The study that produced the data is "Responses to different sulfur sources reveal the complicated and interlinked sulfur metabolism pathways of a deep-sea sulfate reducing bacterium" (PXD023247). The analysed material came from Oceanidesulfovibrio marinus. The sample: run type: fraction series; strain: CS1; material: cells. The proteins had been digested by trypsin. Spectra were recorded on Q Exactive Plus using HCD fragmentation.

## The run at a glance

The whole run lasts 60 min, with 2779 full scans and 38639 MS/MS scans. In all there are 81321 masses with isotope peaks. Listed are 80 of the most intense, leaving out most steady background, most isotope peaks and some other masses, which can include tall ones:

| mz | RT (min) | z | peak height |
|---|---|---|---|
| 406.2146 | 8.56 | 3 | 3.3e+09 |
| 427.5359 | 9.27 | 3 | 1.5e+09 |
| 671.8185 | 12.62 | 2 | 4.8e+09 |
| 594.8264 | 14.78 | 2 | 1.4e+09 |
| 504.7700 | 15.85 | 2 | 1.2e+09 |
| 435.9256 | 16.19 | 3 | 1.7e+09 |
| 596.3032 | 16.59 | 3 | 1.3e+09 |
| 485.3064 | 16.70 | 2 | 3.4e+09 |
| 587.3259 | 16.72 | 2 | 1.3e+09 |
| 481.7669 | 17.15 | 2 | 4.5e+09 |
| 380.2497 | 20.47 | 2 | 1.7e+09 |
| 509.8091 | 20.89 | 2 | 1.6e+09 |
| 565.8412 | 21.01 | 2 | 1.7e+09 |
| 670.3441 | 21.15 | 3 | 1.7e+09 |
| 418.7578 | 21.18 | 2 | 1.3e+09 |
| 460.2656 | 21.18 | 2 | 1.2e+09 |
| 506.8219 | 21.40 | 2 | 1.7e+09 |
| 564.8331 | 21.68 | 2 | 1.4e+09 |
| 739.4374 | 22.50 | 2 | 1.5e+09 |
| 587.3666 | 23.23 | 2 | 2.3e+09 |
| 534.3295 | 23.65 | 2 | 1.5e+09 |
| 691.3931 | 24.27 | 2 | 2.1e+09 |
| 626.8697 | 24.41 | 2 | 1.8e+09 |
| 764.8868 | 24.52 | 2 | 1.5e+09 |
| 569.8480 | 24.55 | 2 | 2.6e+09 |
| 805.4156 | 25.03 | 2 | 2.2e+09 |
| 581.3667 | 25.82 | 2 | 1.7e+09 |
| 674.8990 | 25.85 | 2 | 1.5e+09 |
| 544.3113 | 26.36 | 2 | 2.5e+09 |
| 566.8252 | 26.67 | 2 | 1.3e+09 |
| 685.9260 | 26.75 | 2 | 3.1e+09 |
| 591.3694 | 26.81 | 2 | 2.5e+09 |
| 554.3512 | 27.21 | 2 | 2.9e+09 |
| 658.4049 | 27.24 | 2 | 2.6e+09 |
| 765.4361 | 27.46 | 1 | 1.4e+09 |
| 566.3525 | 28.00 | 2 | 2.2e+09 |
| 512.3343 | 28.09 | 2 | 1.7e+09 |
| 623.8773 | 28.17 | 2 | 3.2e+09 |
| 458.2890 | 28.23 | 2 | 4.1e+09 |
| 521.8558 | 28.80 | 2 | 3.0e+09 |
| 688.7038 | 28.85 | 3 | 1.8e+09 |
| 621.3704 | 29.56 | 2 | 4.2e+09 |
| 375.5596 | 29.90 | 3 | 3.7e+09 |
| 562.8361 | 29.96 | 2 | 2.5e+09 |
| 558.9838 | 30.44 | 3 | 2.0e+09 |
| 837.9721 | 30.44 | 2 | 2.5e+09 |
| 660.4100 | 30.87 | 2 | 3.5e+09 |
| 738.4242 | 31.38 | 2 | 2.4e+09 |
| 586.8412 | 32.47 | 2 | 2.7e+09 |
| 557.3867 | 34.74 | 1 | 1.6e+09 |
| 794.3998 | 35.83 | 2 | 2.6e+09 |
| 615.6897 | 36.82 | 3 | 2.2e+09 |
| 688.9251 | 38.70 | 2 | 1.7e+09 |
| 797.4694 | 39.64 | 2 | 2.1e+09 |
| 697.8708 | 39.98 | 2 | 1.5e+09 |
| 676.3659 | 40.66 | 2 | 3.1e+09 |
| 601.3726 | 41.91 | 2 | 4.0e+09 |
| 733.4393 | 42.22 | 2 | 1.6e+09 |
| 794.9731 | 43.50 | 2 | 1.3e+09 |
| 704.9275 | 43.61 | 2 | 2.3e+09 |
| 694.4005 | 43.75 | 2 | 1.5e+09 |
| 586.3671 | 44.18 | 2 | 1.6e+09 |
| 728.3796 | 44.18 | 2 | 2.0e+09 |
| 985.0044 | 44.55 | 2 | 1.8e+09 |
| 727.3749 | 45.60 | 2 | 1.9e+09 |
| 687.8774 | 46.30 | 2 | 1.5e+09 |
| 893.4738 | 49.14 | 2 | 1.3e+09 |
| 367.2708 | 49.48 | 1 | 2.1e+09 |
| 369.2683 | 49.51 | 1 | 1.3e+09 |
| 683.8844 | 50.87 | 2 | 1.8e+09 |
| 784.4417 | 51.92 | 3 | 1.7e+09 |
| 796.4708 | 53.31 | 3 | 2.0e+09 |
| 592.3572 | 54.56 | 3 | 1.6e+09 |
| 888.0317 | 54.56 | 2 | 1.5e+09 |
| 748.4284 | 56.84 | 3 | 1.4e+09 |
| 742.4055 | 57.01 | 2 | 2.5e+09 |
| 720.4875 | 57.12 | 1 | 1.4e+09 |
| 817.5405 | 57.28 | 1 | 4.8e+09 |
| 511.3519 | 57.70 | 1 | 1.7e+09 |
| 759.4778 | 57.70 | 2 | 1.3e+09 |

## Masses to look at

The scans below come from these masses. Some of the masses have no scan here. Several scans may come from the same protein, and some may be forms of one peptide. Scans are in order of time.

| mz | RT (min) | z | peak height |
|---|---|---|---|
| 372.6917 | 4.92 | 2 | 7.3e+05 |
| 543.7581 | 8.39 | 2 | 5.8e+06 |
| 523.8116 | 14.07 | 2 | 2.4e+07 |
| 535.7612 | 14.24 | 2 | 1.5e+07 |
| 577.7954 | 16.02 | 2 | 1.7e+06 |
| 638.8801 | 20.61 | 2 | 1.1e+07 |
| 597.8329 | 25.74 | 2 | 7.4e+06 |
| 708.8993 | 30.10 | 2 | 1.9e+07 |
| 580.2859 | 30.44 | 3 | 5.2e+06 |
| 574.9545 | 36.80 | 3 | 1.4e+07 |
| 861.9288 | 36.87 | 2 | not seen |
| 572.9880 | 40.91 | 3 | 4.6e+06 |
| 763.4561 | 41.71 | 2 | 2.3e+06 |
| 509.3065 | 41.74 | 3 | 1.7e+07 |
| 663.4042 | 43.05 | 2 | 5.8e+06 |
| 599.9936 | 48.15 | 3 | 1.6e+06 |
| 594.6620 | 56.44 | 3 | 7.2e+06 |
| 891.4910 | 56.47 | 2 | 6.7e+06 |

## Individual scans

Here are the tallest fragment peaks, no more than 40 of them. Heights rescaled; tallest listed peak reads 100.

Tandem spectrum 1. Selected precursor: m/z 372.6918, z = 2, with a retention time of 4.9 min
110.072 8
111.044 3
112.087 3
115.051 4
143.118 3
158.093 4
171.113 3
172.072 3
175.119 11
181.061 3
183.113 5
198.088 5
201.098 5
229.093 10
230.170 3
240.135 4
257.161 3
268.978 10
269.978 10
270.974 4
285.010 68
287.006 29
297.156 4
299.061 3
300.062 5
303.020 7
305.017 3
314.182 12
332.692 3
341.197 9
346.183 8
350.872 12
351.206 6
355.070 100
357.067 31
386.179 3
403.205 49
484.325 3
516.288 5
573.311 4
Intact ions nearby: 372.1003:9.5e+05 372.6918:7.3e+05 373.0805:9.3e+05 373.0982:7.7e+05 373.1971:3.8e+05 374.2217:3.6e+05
Candidate: GGGGLGGGGR
Certainty: 99%
Alternatives: none close
Source protein: FtsX-like permease family protein (E8L03_00580, A0ABX6NA86)
Peak identities: 112.087 Imm-R-NH3; 115.051 b2; 158.093 y1-NH3; 172.072 b3; 175.119 y1; 201.098 a4; 229.093 b4; 346.183 y4; 386.179 y5-NH3; 403.205 y5; 516.288 y6; 573.311 y7

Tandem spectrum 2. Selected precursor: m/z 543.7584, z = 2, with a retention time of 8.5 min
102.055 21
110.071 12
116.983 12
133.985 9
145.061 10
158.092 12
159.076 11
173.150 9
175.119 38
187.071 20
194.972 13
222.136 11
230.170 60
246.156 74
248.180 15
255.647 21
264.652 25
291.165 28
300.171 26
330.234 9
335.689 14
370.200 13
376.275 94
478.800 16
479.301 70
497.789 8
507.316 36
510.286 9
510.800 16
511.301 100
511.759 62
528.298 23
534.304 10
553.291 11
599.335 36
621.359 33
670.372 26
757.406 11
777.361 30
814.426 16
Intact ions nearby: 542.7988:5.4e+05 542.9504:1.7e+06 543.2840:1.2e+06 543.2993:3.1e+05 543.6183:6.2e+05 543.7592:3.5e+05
Candidate: [+229.1629]-YEGM[+15.9949]DAR
Certainty: 90%
Alternatives: none close
Source protein: tRNA (guanine-N(1)-)-methyltransferase (trmD, A0ABX6NHV9)
Peak identities: 102.055 Imm-E; 158.092 y1-NH3; 175.119 y1; 230.170 tag ion; 246.156 y2; 511.759 parent-CH4SO++; 777.361 b5-CH4SO

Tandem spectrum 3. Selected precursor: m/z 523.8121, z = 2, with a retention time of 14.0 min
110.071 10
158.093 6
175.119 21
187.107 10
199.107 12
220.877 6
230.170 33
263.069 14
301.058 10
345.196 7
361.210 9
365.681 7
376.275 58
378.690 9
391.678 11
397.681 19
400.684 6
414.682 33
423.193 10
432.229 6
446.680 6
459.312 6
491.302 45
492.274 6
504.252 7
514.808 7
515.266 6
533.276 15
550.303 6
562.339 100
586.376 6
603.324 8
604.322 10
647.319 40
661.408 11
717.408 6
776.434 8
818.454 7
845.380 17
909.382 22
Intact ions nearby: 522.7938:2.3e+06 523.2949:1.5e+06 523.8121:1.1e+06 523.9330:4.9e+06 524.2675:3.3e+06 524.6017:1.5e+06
Candidate: [+229.1629]-SGLVQASR
Certainty: 60%
Alternatives: none close
Source protein: PhoH-like protein (DQK91_15110, A0A6P1ZEE7), if the peptide is right
Peak identities: 158.093 y1-NH3; 175.119 y1; 230.170 tag ion; 459.312 a3; 514.808 parent-H2O++; 586.376 b4
Likely interfering peptide: [+229.1629]-DSTNM[+15.9949]DVADK[+229.1629], 3+, precursor 523.93. Ions: 376.275 y1; 432.229 b2; 491.302 y2; 533.276 b3; 562.339 y3; 647.319 b4; 661.408 y4; 776.434 y5; 909.382 b6

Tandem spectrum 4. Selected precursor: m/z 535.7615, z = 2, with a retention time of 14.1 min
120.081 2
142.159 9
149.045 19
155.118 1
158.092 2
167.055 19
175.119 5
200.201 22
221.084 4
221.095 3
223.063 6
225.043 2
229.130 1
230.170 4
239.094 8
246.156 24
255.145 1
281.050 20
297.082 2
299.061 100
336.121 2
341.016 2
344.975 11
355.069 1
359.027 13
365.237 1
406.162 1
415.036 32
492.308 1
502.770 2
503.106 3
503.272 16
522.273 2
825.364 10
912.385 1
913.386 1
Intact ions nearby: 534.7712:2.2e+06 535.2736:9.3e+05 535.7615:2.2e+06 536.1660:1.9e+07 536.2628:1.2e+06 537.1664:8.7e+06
Candidate: [+229.1629]-YEGMDAR
Certainty: 90%
Alternatives: none close
Source protein: tRNA (guanine-N(1)-)-methyltransferase (trmD, A0ABX6NHV9)
Peak identities: 158.092 y1-NH3; 175.119 y1; 229.130 y2-NH3; 230.170 tag ion; 246.156 y2; 365.237 a1; 522.273 b2; 825.364 b5

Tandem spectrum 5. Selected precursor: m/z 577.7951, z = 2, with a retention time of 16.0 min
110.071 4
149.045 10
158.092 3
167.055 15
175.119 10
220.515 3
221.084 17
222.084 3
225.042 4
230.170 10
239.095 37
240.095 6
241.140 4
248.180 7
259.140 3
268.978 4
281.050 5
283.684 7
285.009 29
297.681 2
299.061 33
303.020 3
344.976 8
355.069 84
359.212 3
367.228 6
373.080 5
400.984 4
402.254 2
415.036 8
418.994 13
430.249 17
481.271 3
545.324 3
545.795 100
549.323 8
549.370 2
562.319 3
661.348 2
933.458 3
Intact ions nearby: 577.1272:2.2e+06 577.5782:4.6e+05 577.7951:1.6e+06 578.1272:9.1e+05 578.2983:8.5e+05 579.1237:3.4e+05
Candidate: [+229.1629]-SSWAM[+15.9949]ATR
Certainty: 90%
Alternatives: none close
Source protein: FtsX-like permease family protein (E8L03_00580, A0ABX6NA86)
Peak identities: 158.092 y1-NH3; 175.119 y1; 230.170 tag ion; 259.140 y2-NH3; 545.795 parent-CH4SO++; 562.319 a3; 661.348 b4

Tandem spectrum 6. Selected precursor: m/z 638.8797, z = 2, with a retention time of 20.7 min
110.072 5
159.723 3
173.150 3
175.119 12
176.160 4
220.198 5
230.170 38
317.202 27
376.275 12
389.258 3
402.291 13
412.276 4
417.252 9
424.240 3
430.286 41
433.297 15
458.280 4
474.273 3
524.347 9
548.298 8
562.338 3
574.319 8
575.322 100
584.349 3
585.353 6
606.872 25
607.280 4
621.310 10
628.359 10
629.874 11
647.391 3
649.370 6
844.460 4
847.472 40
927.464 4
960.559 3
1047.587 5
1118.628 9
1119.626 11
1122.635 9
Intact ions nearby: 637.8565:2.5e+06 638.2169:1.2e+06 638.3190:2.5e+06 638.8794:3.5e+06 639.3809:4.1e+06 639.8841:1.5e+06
Candidate: [+229.1629]-SLPTSEGK[+229.1629]
Certainty: 99%
Alternatives: none close
Source protein: Phenylacetate-coenzyme A ligase (E8L03_17220, A0ABX6NKJ6)
Peak identities: 230.170 tag ion; 317.202 b1; 376.275 y1; 402.291 a2; 412.276 b2-H2O; 424.240 y6++; 430.286 b2; 433.297 y2; 562.338 y3; 629.874 parent-H2O++; 649.370 y4; 844.460 b6; 847.472 y6; 960.559 y7

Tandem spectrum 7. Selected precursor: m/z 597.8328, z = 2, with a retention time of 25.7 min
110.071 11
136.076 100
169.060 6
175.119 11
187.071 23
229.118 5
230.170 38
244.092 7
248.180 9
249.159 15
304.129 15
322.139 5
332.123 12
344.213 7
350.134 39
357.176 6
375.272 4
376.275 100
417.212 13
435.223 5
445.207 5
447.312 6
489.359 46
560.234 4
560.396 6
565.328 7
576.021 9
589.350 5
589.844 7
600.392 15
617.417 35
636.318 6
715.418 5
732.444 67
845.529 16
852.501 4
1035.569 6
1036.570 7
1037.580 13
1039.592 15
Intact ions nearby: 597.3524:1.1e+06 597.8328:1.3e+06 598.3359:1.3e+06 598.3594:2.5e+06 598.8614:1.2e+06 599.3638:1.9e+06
Candidate: EGYIDQIK[+229.1629]
Certainty: 99%
Alternatives: none close
Source protein: Phenylacetate-coenzyme A ligase (E8L03_17220, A0ABX6NKJ6)
Peak identities: 136.076 Imm-Y; 169.060 b2-H2O; 187.071 b2; 229.118 int(ID); 230.170 tag ion; 244.092 int(DQ); 322.139 a3; 332.123 b3-H2O; 350.134 b3; 357.176 int(IDQ); 376.275 y1; 445.207 b4-H2O; 489.359 y2; 560.234 b5-H2O; 600.392 y3-NH3; 617.417 y3; 715.418 y4-NH3; 732.444 y4; 845.529 y5

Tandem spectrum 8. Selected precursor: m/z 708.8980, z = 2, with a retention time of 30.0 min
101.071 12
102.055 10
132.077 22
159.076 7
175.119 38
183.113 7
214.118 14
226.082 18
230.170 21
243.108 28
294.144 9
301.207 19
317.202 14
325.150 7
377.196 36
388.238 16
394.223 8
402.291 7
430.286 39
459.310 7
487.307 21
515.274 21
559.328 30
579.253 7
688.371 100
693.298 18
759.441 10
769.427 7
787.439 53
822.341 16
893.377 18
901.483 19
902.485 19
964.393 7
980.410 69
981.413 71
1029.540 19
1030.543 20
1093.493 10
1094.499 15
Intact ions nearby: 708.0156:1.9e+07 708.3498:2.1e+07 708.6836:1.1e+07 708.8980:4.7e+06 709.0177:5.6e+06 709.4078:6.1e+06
Candidate: [+229.1629]-AVEEGVLSVER
Certainty: 90%
Alternatives: none close
Source protein: tRNA (guanine-N(1)-)-methyltransferase (trmD, A0ABX6NHV9)
Peak identities: 102.055 Imm-E; 175.119 y1; 230.170 tag ion; 301.207 b1; 759.441 y7
Likely interfering peptide: [+229.1629]-SIEEVNQISAENSDAMR, 3+, precursor 708.02. Ions: 377.196 y3; 430.286 b2; 559.328 b3; 579.253 y5; 688.371 b4; 693.298 y6; 787.439 b5; 822.341 y7; 893.377 y8; 901.483 b6; 980.410 y9; 1029.540 b7; 1093.493 y10

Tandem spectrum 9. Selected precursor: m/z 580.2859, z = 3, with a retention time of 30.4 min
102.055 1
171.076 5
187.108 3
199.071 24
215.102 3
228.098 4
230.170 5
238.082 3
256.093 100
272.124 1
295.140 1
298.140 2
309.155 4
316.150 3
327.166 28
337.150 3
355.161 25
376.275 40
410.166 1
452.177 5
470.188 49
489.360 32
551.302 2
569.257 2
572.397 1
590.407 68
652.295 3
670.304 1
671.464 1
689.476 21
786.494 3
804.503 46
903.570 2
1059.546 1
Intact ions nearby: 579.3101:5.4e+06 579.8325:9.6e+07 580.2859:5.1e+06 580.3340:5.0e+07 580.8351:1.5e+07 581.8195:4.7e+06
Candidate: [+229.1629]-ASYPFGM[+15.9949]LADEHR
Certainty: 60%
Alternatives: none close
Source protein: Phenylacetate-coenzyme A ligase (E8L03_17220, A0ABX6NKJ6), if the peptide is right
Peak identities: 102.055 Imm-E; 230.170 tag ion; 551.302 b3

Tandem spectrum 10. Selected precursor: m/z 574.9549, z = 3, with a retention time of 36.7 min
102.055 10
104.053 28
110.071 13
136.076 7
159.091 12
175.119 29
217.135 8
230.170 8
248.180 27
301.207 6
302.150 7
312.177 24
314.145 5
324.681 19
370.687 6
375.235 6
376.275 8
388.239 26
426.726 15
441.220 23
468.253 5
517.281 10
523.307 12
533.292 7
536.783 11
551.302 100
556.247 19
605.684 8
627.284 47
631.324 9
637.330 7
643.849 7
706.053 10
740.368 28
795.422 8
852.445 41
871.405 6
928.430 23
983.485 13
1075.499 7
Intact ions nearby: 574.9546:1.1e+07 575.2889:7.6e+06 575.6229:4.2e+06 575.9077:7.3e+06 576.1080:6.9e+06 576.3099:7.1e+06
Candidate: [+229.1629]-ASYPFGMLADEHR
Certainty: 99%
Alternatives: none close
Source protein: Phenylacetate-coenzyme A ligase (E8L03_17220, A0ABX6NKJ6)
Peak identities: 102.055 Imm-E; 104.053 Imm-M; 110.071 Imm-H; 136.076 Imm-Y; 175.119 y1; 230.170 tag ion; 301.207 b1; 302.150 int(PFG); 312.177 y2; 314.145 y5++; 370.687 y6++; 388.239 b2; 441.220 y3; 523.307 a3; 533.292 b3-H2O; 551.302 b3; 556.247 y4; 627.284 y5; 740.368 y6; 795.422 b5; 852.445 b6; 871.405 y7; 928.430 y8; 983.485 b7; 1075.499 y9

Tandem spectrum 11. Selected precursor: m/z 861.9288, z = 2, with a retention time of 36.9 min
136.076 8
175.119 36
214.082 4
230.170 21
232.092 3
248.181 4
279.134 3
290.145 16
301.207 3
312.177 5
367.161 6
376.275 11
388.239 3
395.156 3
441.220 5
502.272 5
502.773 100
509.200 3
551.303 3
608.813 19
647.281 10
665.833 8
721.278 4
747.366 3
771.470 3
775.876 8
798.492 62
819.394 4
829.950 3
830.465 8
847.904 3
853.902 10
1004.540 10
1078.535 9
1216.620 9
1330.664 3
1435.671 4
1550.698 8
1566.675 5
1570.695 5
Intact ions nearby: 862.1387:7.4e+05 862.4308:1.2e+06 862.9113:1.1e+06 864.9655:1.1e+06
The same neutral mass as scan 10, in a different charge state and at about the same time. The peaks in common include that scan's b1, b2, b3, y1, y2 and y3.
Candidate: [+229.1629]-ASYPFGMLADEHR
Certainty: 90%
Alternatives: none close
Source protein: Phenylacetate-coenzyme A ligase (E8L03_17220, A0ABX6NKJ6)
Peak identities: 136.076 Imm-Y; 175.119 y1; 230.170 tag ion; 301.207 b1; 312.177 y2; 388.239 b2; 441.220 y3; 551.303 b3

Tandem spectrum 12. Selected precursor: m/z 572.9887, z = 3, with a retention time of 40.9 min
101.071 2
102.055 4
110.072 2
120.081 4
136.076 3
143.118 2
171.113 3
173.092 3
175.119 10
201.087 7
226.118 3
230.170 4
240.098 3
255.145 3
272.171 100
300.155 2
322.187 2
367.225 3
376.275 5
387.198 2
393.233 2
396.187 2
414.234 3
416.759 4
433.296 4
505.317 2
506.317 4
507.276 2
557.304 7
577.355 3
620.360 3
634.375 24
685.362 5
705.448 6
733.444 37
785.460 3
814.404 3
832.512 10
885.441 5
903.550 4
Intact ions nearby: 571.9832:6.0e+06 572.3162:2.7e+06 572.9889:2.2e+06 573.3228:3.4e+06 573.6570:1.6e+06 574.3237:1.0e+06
Candidate: [+229.1629]-YLAGVVAEQGLDPR
Certainty: 99%
Alternatives: none close
Source protein: Phenylacetate-coenzyme A ligase (E8L03_17220, A0ABX6NKJ6)
Peak identities: 101.071 Imm-Q; 102.055 Imm-E; 136.076 Imm-Y; 143.118 int(VA-CO); 171.113 int(VA); 173.092 int(AE-CO); 175.119 y1; 201.087 int(AE); 230.170 tag ion; 255.145 y2-NH3; 272.171 y2; 300.155 int(VAE); 387.198 y3; 393.233 b1; 506.317 b2; 557.304 y5; 577.355 b3; 634.375 b4; 685.362 y6; 705.448 a5; 733.444 b5; 814.404 y7; 832.512 b6; 885.441 y8; 903.550 b7

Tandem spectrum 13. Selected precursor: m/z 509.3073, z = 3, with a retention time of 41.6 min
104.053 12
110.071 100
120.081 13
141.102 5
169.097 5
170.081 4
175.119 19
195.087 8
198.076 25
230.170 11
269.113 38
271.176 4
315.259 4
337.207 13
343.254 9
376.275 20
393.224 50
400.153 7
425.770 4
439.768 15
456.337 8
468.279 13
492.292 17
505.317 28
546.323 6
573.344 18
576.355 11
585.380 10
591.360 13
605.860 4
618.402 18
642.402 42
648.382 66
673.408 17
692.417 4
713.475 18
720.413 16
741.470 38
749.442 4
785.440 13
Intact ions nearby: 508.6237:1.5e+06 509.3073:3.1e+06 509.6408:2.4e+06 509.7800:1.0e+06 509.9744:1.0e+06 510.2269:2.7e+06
Candidate: [+229.1629]-ILEGVHGVGFIR
Certainty: 99%
Alternatives: none close
Source protein: PhoH-like protein (DQK91_15110, A0A6P1ZEE7)
Peak identities: 110.071 Imm-H; 120.081 Imm-F; 175.119 y1; 195.087 int(HG); 230.170 tag ion; 271.176 y2-NH3; 315.259 a1; 343.254 b1; 393.224 y7++; 439.768 b6++; 456.337 b2; 468.279 b7++; 492.292 y4; 546.323 b9++; 585.380 b3; 591.360 y5; 642.402 b4; 648.382 y6; 713.475 a5; 741.470 b5; 785.440 y7

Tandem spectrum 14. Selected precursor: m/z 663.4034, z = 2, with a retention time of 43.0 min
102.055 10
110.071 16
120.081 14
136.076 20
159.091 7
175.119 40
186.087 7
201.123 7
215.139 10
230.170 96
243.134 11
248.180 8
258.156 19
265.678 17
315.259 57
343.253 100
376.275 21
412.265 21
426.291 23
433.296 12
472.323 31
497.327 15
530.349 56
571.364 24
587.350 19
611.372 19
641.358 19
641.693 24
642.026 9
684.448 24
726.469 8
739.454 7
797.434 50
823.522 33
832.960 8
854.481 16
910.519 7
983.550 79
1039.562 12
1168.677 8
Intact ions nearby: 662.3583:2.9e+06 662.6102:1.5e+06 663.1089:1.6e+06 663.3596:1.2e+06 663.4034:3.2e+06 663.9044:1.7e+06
Candidate: [+229.1629]-IPLADDVVVR
Certainty: 90%
Alternatives: none close
Source protein: PilZ domain-containing protein (DQK91_14570, A0A6P1ZFC7)
Peak identities: 175.119 y1; 230.170 tag ion; 315.259 a1; 343.253 b1; 472.323 y4; 587.350 y5; 739.454 b5; 854.481 b6; 983.550 y9

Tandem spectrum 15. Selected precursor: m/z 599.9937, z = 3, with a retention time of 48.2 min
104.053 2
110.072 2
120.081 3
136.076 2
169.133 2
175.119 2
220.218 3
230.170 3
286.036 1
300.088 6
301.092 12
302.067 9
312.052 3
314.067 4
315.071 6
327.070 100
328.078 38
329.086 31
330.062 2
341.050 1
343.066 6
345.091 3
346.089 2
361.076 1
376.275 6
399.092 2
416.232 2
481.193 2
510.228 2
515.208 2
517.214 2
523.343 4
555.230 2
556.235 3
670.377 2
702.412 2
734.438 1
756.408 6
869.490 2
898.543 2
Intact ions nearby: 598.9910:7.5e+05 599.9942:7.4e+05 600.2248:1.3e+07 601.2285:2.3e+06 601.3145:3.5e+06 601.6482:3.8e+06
Candidate: [+229.1629]-DPSLNLMQM[+15.9949]FK[+229.1629]
Certainty: 85%
Alternatives: none close
Source protein: PhoH-like protein (DQK91_15110, A0A6P1ZEE7)
Peak identities: 104.053 Imm-M; 120.081 Imm-F; 230.170 tag ion; 376.275 y1; 523.343 y2; 670.377 y3; 734.438 y4-CH4SO; 756.408 b5; 869.490 b6

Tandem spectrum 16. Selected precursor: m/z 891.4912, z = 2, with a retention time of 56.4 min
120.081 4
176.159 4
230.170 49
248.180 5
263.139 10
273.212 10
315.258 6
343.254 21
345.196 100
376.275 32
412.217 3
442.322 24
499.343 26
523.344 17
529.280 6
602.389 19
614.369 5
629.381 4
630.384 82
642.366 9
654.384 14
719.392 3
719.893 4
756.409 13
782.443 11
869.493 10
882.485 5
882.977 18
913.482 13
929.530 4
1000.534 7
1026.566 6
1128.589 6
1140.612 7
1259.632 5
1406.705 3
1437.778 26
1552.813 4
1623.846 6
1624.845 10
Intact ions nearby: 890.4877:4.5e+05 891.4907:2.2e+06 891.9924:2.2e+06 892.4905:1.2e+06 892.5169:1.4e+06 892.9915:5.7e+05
Against scan 15, this peptide measures about 15.99 Da lighter. Recurring here: that scan's b5, b6, y1 and y2. Shifted by that mass: scan 15's y3 to 654.384.
Candidate: [+229.1629]-DPSLNLMQMFK[+229.1629]
Certainty: 99%
Alternatives: none close
Source protein: PhoH-like protein (DQK91_15110, A0A6P1ZEE7)
Peak identities: 120.081 Imm-F; 230.170 tag ion; 345.196 b1; 376.275 y1; 412.217 int(PSLN); 523.344 y2; 529.280 b3; 614.369 a4; 642.366 b4; 654.384 y3; 719.392 y10++; 719.893 y10++ M+1; 756.409 b5; 782.443 y4; 869.493 b6; 882.485 parent-H2O++; 882.977 parent-NH3++; 913.482 y5; 1000.534 b7; 1026.566 y6; 1128.589 b8; 1140.612 y7; 1259.632 b9; 1406.705 b10; 1437.778 y10

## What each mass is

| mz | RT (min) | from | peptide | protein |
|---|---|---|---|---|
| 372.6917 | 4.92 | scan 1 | GGGGLGGGGR | FtsX-like permease family protein (A0ABX6NA86) |
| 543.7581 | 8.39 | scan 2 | [+229.1629]-YEGM[+15.9949]DAR | trmD |
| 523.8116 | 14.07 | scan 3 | [+229.1629]-SGLVQASR (uncertain) | PhoH-like protein (A0A6P1ZEE7), if the peptide is right |
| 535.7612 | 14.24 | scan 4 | [+229.1629]-YEGMDAR | trmD |
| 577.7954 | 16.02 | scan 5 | [+229.1629]-SSWAM[+15.9949]ATR | FtsX-like permease family protein (A0ABX6NA86) |
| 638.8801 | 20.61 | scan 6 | [+229.1629]-SLPTSEGK[+229.1629] | Phenylacetate-coenzyme A ligase (A0ABX6NKJ6) |
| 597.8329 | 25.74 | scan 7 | EGYIDQIK[+229.1629] | Phenylacetate-coenzyme A ligase (A0ABX6NKJ6) |
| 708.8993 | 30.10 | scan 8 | [+229.1629]-AVEEGVLSVER | trmD |
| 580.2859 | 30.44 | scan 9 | [+229.1629]-ASYPFGM[+15.9949]LADEHR (uncertain) | Phenylacetate-coenzyme A ligase (A0ABX6NKJ6), if the peptide is right |
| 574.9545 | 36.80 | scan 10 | [+229.1629]-ASYPFGMLADEHR | Phenylacetate-coenzyme A ligase (A0ABX6NKJ6) |
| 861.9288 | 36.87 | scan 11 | [+229.1629]-ASYPFGMLADEHR | Phenylacetate-coenzyme A ligase (A0ABX6NKJ6) |
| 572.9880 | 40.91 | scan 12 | [+229.1629]-YLAGVVAEQGLDPR | Phenylacetate-coenzyme A ligase (A0ABX6NKJ6) |
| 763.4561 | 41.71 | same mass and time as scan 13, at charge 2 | [+229.1629]-ILEGVHGVGFIR | PhoH-like protein (A0A6P1ZEE7) |
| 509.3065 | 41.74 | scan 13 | [+229.1629]-ILEGVHGVGFIR | PhoH-like protein (A0A6P1ZEE7) |
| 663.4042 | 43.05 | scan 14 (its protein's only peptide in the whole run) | [+229.1629]-IPLADDVVVR | PilZ domain-containing protein (A0A6P1ZFC7) (rests on one peptide) |
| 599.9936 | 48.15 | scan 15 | [+229.1629]-DPSLNLMQM[+15.9949]FK[+229.1629] | PhoH-like protein (A0A6P1ZEE7) |
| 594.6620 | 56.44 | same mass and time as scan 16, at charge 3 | [+229.1629]-DPSLNLMQMFK[+229.1629] | PhoH-like protein (A0A6P1ZEE7) |
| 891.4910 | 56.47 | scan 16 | [+229.1629]-DPSLNLMQMFK[+229.1629] | PhoH-like protein (A0A6P1ZEE7) |

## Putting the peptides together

- Scans 1 and 5: 2 peptides of FtsX-like permease family protein (E8L03_00580, A0ABX6NA86). These scans cover residues 891-898 and 1274-1283 of its 1636 residues.
- Scans 2, 4 and 8: 2 peptides of tRNA (guanine-N(1)-)-methyltransferase (trmD, A0ABX6NHV9). These scans cover residues 25-35 and 114-120 of its 452 residues.
- Scans 6, 7, 10, 11 and 12: 4 peptides of Phenylacetate-coenzyme A ligase (E8L03_17220, A0ABX6NKJ6). These scans cover residues 69-81, 186-199, 362-369 and 414-421 of its 433 residues. Scan 9 may belong here too.
- Scans 13, 15 and 16: 2 peptides of PhoH-like protein (DQK91_15110, A0A6P1ZEE7). These scans cover residues 93-103 and 293-304 of its 329 residues. Scan 3 may belong here too.